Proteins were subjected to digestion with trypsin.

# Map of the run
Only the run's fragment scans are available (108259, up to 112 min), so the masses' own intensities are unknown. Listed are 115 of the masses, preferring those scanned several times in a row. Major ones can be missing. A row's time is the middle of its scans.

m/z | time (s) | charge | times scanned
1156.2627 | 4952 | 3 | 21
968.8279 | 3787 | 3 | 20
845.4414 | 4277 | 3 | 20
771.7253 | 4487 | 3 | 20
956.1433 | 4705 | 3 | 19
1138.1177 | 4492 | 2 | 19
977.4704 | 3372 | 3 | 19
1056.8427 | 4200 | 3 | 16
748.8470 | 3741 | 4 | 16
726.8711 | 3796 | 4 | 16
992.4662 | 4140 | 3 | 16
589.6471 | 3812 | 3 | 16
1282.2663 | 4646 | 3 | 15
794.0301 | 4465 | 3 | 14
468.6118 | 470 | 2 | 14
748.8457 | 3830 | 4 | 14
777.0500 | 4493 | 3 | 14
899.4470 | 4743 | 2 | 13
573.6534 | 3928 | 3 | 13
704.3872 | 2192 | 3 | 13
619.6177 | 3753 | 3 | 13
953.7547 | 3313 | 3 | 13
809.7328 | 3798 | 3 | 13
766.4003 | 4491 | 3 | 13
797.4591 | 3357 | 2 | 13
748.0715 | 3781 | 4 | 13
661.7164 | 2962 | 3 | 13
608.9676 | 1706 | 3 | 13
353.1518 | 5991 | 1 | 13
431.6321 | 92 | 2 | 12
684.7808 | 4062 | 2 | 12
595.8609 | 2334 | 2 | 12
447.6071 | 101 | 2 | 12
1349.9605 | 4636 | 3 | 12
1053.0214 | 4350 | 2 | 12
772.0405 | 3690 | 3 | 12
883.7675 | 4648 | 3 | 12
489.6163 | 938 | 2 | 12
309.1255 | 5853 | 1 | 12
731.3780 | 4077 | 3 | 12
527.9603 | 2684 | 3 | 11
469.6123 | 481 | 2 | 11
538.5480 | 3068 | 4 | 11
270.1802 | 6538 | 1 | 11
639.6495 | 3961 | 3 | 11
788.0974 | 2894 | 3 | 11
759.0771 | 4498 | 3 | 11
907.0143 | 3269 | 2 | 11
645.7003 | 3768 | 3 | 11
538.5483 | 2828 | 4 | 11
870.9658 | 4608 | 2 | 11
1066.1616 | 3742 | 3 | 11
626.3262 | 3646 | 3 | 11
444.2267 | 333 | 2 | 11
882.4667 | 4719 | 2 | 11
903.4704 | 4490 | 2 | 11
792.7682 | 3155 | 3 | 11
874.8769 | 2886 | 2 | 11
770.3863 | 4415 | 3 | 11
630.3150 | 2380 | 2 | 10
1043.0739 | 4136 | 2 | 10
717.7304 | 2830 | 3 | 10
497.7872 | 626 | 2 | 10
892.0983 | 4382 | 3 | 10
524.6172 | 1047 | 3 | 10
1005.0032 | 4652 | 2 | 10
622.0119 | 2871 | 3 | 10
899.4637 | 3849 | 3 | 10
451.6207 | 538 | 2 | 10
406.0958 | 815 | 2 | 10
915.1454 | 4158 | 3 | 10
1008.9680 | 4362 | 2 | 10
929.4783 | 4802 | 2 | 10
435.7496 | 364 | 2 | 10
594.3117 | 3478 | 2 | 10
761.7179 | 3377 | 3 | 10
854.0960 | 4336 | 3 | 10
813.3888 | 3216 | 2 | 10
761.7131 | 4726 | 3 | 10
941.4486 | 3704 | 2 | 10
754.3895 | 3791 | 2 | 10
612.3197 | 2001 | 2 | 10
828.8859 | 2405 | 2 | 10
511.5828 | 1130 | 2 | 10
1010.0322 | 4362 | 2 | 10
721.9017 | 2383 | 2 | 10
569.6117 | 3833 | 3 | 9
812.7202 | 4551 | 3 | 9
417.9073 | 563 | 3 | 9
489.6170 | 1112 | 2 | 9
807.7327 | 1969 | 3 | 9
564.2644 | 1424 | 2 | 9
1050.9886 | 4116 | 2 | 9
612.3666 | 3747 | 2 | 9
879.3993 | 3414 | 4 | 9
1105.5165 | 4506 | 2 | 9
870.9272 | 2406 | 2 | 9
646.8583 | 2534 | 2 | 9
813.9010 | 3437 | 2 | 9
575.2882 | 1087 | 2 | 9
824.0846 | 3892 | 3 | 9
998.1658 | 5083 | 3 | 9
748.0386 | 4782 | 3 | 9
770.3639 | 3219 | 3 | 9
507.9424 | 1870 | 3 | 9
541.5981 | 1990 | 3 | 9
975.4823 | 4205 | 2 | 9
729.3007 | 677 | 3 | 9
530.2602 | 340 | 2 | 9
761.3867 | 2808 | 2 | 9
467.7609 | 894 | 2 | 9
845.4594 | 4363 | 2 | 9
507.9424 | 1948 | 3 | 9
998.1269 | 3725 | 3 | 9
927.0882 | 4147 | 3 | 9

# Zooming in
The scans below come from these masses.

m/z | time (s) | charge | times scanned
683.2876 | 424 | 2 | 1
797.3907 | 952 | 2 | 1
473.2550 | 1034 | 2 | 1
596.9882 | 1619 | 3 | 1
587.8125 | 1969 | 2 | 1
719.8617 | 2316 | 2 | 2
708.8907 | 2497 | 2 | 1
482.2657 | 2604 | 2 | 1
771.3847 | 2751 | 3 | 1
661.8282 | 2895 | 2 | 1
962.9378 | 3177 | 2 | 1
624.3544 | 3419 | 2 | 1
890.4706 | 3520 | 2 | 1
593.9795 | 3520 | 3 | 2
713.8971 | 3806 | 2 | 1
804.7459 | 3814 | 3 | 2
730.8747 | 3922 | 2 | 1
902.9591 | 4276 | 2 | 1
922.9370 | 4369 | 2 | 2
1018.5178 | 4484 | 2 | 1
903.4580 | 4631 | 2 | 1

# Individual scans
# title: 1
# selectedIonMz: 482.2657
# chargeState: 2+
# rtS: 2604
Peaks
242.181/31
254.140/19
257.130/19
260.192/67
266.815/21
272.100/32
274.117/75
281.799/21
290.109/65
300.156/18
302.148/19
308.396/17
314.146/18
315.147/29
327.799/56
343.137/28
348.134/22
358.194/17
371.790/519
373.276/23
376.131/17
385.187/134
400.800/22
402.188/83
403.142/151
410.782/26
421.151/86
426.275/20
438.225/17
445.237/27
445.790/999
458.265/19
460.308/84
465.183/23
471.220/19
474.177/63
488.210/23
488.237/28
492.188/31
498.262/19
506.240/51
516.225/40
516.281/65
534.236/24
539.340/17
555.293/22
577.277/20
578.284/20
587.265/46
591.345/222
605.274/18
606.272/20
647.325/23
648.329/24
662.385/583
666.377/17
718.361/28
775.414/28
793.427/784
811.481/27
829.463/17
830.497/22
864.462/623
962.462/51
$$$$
Fragment annotation:
  260.192 y2
  373.276 y3
  460.308 y4
  591.345 y5
  662.385 y6
  793.427 y7
  864.462 y8
  302.148 b3
  775.414 y7-18
  274.117 int(AMA)
  421.151 int(MAMS)
Leading candidate: VAMAMSILK
Estimated confidence: high
Alternatives: n/a

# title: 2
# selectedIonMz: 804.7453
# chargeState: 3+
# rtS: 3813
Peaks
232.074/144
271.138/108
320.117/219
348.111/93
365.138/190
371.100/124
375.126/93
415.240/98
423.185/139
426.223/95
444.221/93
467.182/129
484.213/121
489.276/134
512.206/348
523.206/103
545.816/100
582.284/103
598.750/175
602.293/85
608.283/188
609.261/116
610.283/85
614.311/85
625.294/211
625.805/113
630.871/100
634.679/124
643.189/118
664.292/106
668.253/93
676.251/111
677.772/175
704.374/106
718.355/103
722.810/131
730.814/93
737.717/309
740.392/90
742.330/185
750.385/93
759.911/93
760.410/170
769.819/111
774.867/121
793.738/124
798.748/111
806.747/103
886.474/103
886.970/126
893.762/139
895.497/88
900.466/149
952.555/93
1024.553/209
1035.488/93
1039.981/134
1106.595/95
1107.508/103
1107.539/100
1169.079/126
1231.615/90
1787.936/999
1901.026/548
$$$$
Fragment annotation:
  1787.936 y16
  1901.026 y17
  1024.553 y18^2
  737.717 y19^3
  365.138 b3
  512.206 b4
  625.294 b5
  348.111 b3-17
  608.283 b5-17
  664.292 b6-18
  484.213 a4
  798.748 precursor-18^3
  271.138 int(GNV)
Leading candidate: SNYFIGNVEEGLKESETVIKR
Estimated confidence: low
Alternatives: n/a

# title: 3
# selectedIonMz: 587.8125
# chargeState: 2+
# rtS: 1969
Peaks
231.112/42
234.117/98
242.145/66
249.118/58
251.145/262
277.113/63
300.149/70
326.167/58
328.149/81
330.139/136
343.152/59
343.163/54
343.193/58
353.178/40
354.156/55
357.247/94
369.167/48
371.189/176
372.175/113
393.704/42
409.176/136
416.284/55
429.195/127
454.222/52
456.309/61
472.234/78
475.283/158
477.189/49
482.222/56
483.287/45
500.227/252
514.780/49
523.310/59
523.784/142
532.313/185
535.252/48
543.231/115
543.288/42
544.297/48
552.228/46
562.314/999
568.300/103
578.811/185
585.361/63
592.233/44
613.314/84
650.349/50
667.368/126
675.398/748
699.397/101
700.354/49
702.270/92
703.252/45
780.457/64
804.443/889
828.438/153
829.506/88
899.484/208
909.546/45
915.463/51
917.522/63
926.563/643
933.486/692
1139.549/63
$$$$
Fragment annotation:
  475.283 y5
  562.314 y6
  675.398 y7
  804.443 y8
  933.486 y9
  523.784 y10^2
  242.145 b3
  371.189 b4
  500.227 b5
  613.314 b6
  700.354 b7
  544.297 y6-18
  915.463 y9-18
  514.780 y10-18^2
  543.288 y11-18^2
  353.178 b4-18
  482.222 b5-18
  343.193 a4
  472.234 a5
  578.811 precursor-18^2
  372.175 int(LEE)
  429.195 int(GLEE)
Leading candidate: AGLEEISGGTLK
Estimated confidence: high
Alternatives: n/a

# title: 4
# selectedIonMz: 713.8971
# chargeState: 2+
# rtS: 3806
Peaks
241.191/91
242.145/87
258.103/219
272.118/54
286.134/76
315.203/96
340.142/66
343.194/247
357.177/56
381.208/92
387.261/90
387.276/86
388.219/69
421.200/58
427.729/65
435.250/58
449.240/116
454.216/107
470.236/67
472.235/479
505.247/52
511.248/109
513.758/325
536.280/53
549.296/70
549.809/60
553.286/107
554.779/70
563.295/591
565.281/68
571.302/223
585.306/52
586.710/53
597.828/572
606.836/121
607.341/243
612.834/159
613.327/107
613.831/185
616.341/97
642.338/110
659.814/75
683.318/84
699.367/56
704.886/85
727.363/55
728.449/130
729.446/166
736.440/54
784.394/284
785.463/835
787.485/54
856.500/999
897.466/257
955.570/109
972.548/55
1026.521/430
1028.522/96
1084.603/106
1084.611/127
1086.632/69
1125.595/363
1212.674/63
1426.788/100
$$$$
Fragment annotation:
  387.276 y3
  728.449 y6
  785.463 y7
  856.500 y8
  955.570 y9
  1084.611 y10
  1212.674 y11
  606.836 y11^2
  343.194 b3
  472.235 b4
  571.302 b5
  642.338 b6
  699.367 b7
  597.828 y11-18^2
  553.286 b5-18
  315.203 a3
  704.886 precursor-18^2
  1426.788 precursor
  357.177 int(QEV)
Leading candidate: TIQEVAGPLMLVR
Estimated confidence: high
Alternatives: n/a

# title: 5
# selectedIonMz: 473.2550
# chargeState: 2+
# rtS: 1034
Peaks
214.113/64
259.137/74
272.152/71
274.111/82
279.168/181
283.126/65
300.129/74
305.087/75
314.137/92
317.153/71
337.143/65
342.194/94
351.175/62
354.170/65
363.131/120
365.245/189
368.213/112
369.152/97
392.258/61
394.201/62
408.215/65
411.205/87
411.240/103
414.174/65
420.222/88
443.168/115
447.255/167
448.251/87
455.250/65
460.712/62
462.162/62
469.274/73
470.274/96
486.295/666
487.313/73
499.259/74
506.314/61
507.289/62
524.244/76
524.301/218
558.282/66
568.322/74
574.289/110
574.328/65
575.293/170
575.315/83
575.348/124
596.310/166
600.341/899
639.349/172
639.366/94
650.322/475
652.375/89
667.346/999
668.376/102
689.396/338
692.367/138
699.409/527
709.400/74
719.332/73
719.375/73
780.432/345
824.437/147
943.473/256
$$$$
Fragment annotation:
  279.168 y2
  447.255 y4
  575.348 y5
  689.396 y6
  499.259 b5
  596.310 b6
  667.346 b7
  780.432 b8
  650.322 b7-17
  639.349 a7
  300.129 int(GQN)
Leading candidate: AGQNKPAIF
Estimated confidence: high
Alternatives: n/a

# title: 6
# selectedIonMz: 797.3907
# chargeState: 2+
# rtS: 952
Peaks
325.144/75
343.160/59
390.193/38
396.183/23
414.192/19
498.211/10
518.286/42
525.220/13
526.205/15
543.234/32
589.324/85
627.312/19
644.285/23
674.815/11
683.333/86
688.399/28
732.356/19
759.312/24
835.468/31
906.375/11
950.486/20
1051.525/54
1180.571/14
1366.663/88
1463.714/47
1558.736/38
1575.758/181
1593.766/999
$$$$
Fragment annotation:
  390.193 y3
  518.286 y4
  589.324 y5
  688.399 y6
  835.468 y7
  950.486 y8
  1051.525 y9
  1180.571 y10
  683.333 y12^2
  343.160 b3
  414.192 b4
  543.234 b5
  644.285 b6
  759.312 b7
  906.375 b8
  674.815 y12-17^2
  325.144 b3-18
  396.183 b4-18
  525.220 b5-18
  526.205 b5-17
  1593.766 precursor
Leading candidate: EVNAETDFVAKNEK
Estimated confidence: high
Alternatives: n/a

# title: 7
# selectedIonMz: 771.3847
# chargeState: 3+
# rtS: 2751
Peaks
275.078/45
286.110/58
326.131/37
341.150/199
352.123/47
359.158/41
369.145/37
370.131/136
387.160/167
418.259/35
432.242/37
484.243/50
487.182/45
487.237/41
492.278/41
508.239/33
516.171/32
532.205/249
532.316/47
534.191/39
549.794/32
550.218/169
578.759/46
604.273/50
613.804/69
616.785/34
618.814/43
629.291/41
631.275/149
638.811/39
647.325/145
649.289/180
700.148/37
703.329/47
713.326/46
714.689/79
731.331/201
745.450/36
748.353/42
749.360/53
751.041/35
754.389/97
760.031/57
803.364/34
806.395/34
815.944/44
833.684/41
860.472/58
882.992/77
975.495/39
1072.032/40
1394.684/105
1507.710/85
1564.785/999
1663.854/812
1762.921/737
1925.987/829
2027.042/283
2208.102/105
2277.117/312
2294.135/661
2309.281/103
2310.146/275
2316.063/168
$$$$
Fragment annotation:
  745.450 y7
  860.472 y8
  975.495 y9
  618.814 y11^2
  647.325 y12^2
  1394.684 y13
  754.389 y14^2
  1564.785 y15
  1663.854 y16
  1762.921 y17
  1925.987 y18
  2027.042 y19
  286.110 b3
  387.160 b4
  550.218 b5
  649.289 b6
  748.353 b7
  638.811 y12-17^2
  369.145 b4-18
  370.131 b4-17
  532.205 b5-18
  631.275 b6-18
  731.331 b7-17
Leading candidate: GNNTYVVGITGNFDDAQTAVKK
Estimated confidence: high
Alternatives: n/a

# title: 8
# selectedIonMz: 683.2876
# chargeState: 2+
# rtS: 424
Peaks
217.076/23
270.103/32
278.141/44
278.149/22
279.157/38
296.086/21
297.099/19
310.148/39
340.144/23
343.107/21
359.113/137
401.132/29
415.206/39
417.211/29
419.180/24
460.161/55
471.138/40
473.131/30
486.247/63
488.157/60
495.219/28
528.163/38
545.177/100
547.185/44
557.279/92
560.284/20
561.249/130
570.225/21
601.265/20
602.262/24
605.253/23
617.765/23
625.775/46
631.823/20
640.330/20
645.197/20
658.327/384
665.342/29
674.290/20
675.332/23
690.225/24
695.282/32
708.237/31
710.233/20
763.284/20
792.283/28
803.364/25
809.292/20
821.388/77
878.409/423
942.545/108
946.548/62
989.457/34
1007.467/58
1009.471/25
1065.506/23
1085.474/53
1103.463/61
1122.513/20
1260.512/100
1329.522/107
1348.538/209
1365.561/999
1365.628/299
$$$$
Fragment annotation:
  278.149 y2
  415.206 y3
  486.247 y4
  557.279 y5
  658.327 y6
  821.388 y7
  878.409 y8
  561.249 y10^2
  625.775 y11^2
  359.113 b3
  488.157 b4
  545.177 b5
  708.237 b6
  809.292 b7
  495.219 y9-18^2
  471.138 b4-17
  690.225 b6-18
  217.076 a2
  460.161 a4
  1365.561 precursor
Leading candidate: DENEGYTAAHMK
Estimated confidence: high
Alternatives: n/a

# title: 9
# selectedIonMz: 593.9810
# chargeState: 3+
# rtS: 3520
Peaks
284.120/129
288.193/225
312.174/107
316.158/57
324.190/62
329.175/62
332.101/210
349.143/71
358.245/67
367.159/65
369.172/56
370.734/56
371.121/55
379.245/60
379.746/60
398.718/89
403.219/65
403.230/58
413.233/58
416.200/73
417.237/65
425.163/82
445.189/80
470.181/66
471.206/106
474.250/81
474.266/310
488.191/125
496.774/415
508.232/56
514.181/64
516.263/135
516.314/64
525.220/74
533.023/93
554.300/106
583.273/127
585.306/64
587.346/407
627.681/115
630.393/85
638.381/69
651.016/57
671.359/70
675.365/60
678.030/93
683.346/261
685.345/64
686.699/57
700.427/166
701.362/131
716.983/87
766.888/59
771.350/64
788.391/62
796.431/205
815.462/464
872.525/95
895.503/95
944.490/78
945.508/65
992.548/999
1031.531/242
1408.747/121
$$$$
Fragment annotation:
  312.174 y2
  554.300 y4
  683.346 y5
  796.431 y6
  398.718 y6^2
  895.503 y7
  992.548 y8
  496.774 y8^2
  788.391 b8
Leading candidate: FVNADLGAPVIEELHR
Estimated confidence: fairly high
Alternatives: n/a

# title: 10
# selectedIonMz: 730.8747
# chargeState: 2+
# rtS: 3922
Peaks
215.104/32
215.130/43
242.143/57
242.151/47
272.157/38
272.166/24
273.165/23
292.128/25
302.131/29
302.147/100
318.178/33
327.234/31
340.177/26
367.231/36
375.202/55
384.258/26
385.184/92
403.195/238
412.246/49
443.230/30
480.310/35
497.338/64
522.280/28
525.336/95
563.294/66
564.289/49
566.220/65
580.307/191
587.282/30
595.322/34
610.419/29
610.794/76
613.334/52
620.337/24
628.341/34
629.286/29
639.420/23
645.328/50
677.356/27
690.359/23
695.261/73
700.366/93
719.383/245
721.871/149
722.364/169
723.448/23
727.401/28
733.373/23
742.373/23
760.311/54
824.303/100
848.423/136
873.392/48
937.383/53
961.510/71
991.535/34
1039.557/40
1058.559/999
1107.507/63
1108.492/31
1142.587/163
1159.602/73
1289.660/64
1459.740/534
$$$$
Fragment annotation:
  563.294 y5
  719.383 y7
  848.423 y8
  961.510 y9
  1058.559 y10
  1159.602 y11
  580.307 y11^2
  302.147 b3
  403.195 b4
  613.334 b6
  742.373 b7
  645.328 y6-17
  1142.587 y11-17
  628.341 y12-17^2
  385.184 b4-18
  595.322 b6-18
  375.202 a4
  721.871 precursor-18^2
  722.364 precursor-17^2
  272.157 int(GLT)
Leading candidate: MGLTPLEGVVMGTR
Estimated confidence: fairly high
Alternatives: n/a

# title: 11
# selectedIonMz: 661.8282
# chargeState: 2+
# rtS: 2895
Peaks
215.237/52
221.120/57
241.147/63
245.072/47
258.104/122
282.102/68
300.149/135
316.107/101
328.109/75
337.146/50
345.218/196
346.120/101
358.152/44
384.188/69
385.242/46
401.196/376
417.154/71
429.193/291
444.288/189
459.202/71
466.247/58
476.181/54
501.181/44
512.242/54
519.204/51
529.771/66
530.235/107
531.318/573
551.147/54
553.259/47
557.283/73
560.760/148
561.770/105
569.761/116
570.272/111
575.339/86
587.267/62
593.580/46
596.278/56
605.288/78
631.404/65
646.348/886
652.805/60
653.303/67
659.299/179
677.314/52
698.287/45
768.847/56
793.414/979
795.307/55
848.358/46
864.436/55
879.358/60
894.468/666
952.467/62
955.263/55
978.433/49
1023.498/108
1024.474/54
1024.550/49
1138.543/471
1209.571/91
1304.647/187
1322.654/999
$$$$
Fragment annotation:
  345.218 y3
  444.288 y4
  531.318 y5
  646.348 y6
  793.414 y7
  894.468 y8
  1023.498 y9
  1138.543 y10
  569.761 y10^2
  1209.571 y11
  605.288 y11^2
  300.149 b3
  429.193 b4
  530.235 b5
  677.314 b6
  879.358 b8
  978.433 b9
  560.760 y10-18^2
  596.278 y11-18^2
  512.242 b5-18
  659.299 b6-18
  401.196 a4
  653.303 precursor-17^2
  1322.654 precursor
  328.109 int(DET-18)
  346.120 int(DET)
  417.154 int(ADET)
Leading candidate: IADETFDSVLGR
Estimated confidence: high
Alternatives: n/a

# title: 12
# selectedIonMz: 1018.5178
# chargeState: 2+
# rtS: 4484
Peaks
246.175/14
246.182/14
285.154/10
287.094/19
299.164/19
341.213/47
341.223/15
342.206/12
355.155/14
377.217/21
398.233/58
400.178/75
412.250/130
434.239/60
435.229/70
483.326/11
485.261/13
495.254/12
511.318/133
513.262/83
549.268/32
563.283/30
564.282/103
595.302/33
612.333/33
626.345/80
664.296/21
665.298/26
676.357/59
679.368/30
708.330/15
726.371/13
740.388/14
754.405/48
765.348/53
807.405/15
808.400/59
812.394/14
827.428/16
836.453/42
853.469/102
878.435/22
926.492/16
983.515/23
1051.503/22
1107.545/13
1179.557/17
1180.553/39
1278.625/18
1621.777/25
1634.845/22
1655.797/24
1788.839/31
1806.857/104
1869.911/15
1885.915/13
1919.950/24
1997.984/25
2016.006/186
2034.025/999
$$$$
Fragment annotation:
  435.229 y3
  549.268 y4
  664.296 y5
  765.348 y6
  878.435 y7
  1107.545 y9
  287.094 b3
  400.178 b4
  513.262 b5
  612.333 b6
  726.371 b7
  827.428 b8
  926.492 b9
  495.254 b5-18
  595.302 b6-17
  665.298 y5 isotope
Leading candidate: DNGLIVNTVTQLTDNPYR via the M+3 peak
Estimated confidence: high
Alternatives: n/a

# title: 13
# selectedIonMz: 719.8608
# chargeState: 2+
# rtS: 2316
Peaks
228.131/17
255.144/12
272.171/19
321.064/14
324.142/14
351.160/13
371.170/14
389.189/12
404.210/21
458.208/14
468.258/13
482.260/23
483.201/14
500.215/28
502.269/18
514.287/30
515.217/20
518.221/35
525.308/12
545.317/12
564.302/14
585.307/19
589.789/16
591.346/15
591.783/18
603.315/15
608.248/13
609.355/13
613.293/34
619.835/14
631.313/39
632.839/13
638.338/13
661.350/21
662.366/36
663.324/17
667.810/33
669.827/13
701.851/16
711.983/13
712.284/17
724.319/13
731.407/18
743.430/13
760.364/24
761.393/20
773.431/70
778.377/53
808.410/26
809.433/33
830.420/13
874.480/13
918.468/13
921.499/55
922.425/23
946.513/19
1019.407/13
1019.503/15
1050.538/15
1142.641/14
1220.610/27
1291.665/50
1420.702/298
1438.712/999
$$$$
Fragment annotation:
  661.350 y7
  808.410 y8
  921.499 y9
  1050.538 y10
  389.189 b3
  518.221 b4
  631.313 b5
  778.377 b6
  922.425 b8
  1220.610 b11
  1291.665 b12
  371.170 b3-18
  500.215 b4-18
  613.293 b5-18
  760.364 b6-18
  603.315 a5
  1438.712 precursor
Leading candidate: EKMELFGSVGK[+14.0157]AE
Estimated confidence: low
Alternatives: EKMELFGSVGKAE[+14.0157] (very low)
The doubt is over which residue is modified.

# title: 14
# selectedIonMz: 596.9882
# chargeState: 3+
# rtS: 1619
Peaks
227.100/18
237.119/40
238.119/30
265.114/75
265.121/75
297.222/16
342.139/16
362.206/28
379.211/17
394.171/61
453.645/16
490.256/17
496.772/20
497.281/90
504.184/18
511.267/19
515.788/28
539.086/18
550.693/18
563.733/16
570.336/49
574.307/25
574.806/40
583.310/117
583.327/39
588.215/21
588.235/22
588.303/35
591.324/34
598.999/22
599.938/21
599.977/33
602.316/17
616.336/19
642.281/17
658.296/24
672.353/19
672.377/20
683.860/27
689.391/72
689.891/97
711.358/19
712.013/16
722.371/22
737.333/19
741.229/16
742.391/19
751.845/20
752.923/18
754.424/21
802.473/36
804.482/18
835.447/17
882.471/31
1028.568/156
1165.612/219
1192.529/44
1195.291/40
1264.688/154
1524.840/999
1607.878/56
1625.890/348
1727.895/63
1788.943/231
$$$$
Fragment annotation:
  802.473 y7
  1028.568 y9
  1165.612 y10
  583.310 y10^2
  1264.688 y11
  689.391 y12^2
  1524.840 y13
  1625.890 y14
  265.121 b2
  574.307 y10-18^2
  574.806 y10-17^2
  1607.878 y14-18
  394.171 b3-18
  237.119 a2
  1788.943 precursor
  227.100 int(PE)
  362.206 int(TFL)
  497.281 int(FLVH)
  689.891 y12^2 isotope
Leading candidate: YTFLVHPEANKTQIK
Estimated confidence: high
Alternatives: n/a

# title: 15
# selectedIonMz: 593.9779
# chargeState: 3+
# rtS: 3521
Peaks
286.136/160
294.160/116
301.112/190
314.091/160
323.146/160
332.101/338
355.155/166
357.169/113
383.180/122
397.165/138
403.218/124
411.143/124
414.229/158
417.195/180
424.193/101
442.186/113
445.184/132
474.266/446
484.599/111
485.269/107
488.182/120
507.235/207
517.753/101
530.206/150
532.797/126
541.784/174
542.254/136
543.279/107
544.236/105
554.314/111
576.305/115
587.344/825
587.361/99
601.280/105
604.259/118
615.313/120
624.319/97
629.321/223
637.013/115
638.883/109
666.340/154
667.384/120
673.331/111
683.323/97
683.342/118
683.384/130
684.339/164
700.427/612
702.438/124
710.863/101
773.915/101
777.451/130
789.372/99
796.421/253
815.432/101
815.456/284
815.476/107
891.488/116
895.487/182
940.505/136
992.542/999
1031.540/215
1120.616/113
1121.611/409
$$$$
The same precursor as scan 9 and at about the same time. The peaks in common include that scan's y5, y6, y7 and y8.
Fragment annotation:
  554.314 y4
  683.342 y5
  796.421 y6
  895.487 y7
  992.542 y8
  1120.616 y10
  666.340 y12-17^2
Leading candidate: FVNADLGAPVIEELHR
Estimated confidence: medium
Alternatives: n/a

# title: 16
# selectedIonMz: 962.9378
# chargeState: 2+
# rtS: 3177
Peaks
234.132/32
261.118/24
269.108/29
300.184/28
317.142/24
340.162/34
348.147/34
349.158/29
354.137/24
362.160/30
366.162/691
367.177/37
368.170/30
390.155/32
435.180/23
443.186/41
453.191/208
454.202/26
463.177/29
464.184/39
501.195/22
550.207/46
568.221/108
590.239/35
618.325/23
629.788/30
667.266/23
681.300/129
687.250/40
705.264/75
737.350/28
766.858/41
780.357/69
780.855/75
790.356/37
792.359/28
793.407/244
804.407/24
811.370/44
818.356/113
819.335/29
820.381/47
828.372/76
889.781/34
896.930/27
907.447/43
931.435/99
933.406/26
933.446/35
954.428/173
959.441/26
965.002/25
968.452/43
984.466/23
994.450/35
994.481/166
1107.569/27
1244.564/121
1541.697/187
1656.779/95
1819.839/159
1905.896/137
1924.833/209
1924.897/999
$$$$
Fragment annotation:
  793.407 y7
  907.447 y8
  994.481 y9
  1107.569 y10
  390.155 b5
  590.239 b7
  705.264 b8
  818.356 b9
  931.435 b10
  1819.839 y18-18
  443.186 b6-18
  687.250 b8-18
  790.356 a9
  1924.897 precursor
  317.142 int(SSAA)
Leading candidate: SGSSAAEDILSNPDYASLK
Estimated confidence: fairly high
Alternatives: n/a

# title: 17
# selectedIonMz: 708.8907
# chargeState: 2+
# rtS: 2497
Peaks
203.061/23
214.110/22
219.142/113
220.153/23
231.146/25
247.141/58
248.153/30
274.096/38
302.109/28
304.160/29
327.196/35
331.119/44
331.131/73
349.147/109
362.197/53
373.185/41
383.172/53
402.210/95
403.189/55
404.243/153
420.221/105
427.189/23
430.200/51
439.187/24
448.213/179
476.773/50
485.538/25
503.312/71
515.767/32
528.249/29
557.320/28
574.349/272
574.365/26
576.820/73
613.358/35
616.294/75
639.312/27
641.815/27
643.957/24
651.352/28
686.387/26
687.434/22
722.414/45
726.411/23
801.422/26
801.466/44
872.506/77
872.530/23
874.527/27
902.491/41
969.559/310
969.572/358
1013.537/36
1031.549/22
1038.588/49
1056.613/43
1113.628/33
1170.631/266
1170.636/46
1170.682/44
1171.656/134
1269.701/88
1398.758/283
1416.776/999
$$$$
Fragment annotation:
  248.153 y2
  404.243 y4
  503.312 y5
  574.349 y6
  687.434 y7
  801.466 y8
  872.530 y9
  969.572 y10
  1056.613 y11
  1113.628 y12
  557.320 y12^2
  1170.636 y13
  1269.701 y14
  247.141 b2
  304.160 b3
  448.213 b5
  616.294 b7
  1013.537 b11
  476.773 y10-17^2
  1038.588 y11-18
  576.820 y13-18^2
  430.200 b5-18
  420.221 a5
  1416.776 precursor
Leading candidate: FVGGSPANIAVGVTK
Estimated confidence: high
Alternatives: n/a

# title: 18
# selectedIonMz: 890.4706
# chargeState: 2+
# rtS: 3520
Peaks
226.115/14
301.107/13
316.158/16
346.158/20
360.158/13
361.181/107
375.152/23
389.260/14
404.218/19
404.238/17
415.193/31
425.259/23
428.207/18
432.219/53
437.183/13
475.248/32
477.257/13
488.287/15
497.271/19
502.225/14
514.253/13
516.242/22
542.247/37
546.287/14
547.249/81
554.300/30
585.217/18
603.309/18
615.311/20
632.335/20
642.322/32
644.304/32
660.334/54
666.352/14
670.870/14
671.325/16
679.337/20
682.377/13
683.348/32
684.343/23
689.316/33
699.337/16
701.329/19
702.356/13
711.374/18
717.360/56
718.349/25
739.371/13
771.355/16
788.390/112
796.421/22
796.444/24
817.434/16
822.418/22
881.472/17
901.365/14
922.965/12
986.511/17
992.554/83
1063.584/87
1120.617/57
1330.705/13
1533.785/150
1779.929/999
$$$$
Same neutral mass as scan 9, in a different charge state and at about the same time. Shared peaks include scan 9's b8, y4, y5, y6 and y8.
Fragment annotation:
  425.259 y3
  554.300 y4
  683.348 y5
  796.421 y6
  992.554 y8
  1063.584 y9
  1120.617 y10
  1533.785 y14
  361.181 b3
  432.219 b4
  547.249 b5
  660.334 b6
  717.360 b7
  788.390 b8
  1330.705 y12-18
  666.352 y12-17^2
  415.193 b4-17
  642.322 b6-18
  699.337 b7-18
  771.355 b8-17
  632.335 a6
  881.472 precursor-18^2
  1779.929 precursor
Leading candidate: FVNADLGAPVIEELHR
Estimated confidence: high
Alternatives: n/a

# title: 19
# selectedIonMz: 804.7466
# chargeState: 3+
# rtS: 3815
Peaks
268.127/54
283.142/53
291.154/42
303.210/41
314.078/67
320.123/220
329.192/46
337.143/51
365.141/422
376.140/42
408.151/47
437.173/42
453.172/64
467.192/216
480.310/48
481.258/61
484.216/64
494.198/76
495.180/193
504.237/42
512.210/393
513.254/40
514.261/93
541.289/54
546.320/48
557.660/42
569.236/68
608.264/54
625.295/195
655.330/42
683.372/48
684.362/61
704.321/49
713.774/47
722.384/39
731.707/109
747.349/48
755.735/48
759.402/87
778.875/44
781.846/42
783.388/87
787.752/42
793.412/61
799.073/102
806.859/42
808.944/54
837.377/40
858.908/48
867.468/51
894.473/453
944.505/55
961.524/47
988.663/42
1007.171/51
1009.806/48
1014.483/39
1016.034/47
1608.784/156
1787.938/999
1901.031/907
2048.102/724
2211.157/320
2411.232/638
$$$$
Fragment annotation:
  303.210 y2
  961.524 y8
  481.258 y8^2
  759.402 y13^2
  808.944 y14^2
  1787.938 y16
  894.473 y16^2
  1901.031 y17
  2048.102 y18
  683.372 y18^3
  2211.157 y19
  365.141 b3
  512.210 b4
  625.295 b5
  944.505 y8-17
  1016.034 y18-17^2
  494.198 b4-18
  495.180 b4-17
  608.264 b5-17
  337.143 a3
  484.216 a4
  799.073 precursor-17^3
Leading candidate: SNYFIGNVEEGLKESETVIKR
Estimated confidence: fairly high
Alternatives: n/a

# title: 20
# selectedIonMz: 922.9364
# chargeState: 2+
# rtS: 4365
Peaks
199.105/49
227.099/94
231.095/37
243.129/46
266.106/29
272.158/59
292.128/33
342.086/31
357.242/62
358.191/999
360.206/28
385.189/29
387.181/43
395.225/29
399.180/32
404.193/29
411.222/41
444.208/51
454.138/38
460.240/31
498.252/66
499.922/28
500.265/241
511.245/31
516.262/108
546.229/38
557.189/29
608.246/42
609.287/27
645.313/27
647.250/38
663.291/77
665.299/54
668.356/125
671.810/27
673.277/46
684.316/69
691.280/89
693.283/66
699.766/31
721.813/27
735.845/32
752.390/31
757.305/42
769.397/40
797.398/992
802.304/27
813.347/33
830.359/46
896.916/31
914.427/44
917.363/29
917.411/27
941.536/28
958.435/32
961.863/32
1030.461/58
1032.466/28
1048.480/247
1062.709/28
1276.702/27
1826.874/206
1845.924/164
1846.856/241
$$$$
Fragment annotation:
  358.191 y3
  516.262 y5
  272.158 b3
  500.265 b5
  668.356 b7
  797.398 b8
  243.129 y2-18
  498.252 y5-18
  1030.461 y9-18
  914.427 precursor-17^2
  199.105 int(TP)
  227.099 int(EP)
  387.181 int(TGLD)
  691.280 int(PC[+57.0215]FQGT)
Leading candidate: ITGLDPAEPC[+57.0215]FQGTPEL
Estimated confidence: fairly high
Alternatives: n/a

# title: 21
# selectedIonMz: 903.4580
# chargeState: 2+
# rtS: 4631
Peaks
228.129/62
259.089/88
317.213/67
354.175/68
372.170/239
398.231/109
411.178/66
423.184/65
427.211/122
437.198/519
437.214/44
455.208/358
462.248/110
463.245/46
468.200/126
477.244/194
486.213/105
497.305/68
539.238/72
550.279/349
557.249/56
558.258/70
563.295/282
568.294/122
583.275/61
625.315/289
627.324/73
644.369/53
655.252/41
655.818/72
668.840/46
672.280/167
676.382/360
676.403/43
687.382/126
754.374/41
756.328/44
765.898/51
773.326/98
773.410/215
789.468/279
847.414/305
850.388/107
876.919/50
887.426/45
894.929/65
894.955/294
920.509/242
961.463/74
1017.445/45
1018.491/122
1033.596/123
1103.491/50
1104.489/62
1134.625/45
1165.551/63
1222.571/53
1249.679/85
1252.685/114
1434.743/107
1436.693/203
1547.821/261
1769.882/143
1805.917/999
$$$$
Fragment annotation:
  462.248 y4
  563.295 y5
  676.382 y6
  789.468 y7
  920.509 y8
  1033.596 y9
  1134.625 y10
  1249.679 y11
  1434.743 y13
  1547.821 y14
  259.089 b2
  372.170 b3
  486.213 b4
  557.249 b5
  672.280 b6
  773.326 b7
  1017.445 b9
  765.898 y14-17^2
  468.200 b4-18
  539.238 b5-18
  655.252 b6-17
  894.955 precursor-17^2
Leading candidate: EELNADTLMILTSVEK
Estimated confidence: high
Alternatives: n/a

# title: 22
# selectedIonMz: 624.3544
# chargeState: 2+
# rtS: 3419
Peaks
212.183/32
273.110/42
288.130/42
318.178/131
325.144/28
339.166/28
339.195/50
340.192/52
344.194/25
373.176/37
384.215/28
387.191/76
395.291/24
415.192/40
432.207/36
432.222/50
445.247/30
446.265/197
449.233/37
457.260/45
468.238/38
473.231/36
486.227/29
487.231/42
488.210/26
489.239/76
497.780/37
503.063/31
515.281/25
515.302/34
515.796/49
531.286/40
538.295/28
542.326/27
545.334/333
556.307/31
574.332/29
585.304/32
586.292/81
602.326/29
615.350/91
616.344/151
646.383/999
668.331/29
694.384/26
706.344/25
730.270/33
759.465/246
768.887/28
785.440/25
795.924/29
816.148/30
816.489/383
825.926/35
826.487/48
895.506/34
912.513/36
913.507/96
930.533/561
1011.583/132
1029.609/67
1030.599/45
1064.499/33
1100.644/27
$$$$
Fragment annotation:
  446.265 y4
  545.334 y5
  646.383 y6
  759.465 y7
  816.489 y8
  930.533 y9
  1029.609 y10
  515.302 y10^2
  1100.644 y11
  318.178 b3
  432.222 b4
  489.239 b5
  602.326 b6
  912.513 y9-18
  913.507 y9-17
  457.260 y9-17^2
  1011.583 y10-18
  415.192 b4-17
  585.304 b6-17
  574.332 a6
  615.350 precursor-18^2
Leading candidate: FAVNGLTVSLAR
Estimated confidence: high
Alternatives: n/a

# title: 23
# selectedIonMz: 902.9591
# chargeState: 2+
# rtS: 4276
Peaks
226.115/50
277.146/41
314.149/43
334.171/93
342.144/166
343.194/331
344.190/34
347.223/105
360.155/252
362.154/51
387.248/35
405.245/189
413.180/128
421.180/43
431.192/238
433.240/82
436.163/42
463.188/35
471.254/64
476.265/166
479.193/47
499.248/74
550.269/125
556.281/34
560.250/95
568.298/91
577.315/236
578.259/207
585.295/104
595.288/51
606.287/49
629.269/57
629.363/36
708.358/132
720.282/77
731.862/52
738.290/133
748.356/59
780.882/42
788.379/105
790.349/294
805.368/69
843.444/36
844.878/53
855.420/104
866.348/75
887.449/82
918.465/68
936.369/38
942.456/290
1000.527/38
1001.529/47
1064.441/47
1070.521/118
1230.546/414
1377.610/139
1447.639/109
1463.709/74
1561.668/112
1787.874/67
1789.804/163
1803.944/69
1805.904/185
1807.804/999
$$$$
Fragment annotation:
  343.194 y4
  471.254 y5
  585.295 y6
  748.356 y7
  805.368 y8
  918.465 y9
  334.171 b3
  433.240 b4
  629.363 b6
  887.449 b8
  1000.527 b9
  405.245 a4
  1001.529 b9 isotope
Leading candidate: YIGVPVEEIGYNQPAGV
Estimated confidence: fairly high
Alternatives: n/a

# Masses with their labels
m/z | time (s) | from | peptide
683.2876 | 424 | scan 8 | DENEGYTAAHMK
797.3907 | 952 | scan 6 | EVNAETDFVAKNEK
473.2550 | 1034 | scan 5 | AGQNKPAIF
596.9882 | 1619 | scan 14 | YTFLVHPEANKTQIK
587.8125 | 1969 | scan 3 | AGLEEISGGTLK
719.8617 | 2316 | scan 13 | EKMELFGSVGK[+14.0157]AE (uncertain)
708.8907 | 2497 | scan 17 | FVGGSPANIAVGVTK
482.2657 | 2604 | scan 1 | VAMAMSILK
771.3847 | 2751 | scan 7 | GNNTYVVGITGNFDDAQTAVKK
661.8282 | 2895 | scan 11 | IADETFDSVLGR
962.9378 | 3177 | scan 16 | SGSSAAEDILSNPDYASLK
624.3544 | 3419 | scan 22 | FAVNGLTVSLAR
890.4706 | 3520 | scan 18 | FVNADLGAPVIEELHR
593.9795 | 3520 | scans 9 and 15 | FVNADLGAPVIEELHR
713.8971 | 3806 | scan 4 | TIQEVAGPLMLVR
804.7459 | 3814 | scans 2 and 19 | SNYFIGNVEEGLKESETVIKR
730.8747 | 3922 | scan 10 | MGLTPLEGVVMGTR
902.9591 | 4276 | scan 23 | YIGVPVEEIGYNQPAGV
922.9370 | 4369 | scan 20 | ITGLDPAEPC[+57.0215]FQGTPEL
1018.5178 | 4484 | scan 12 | DNGLIVNTVTQLTDNPYR via the M+3 peak
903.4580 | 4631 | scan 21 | EELNADTLMILTSVEK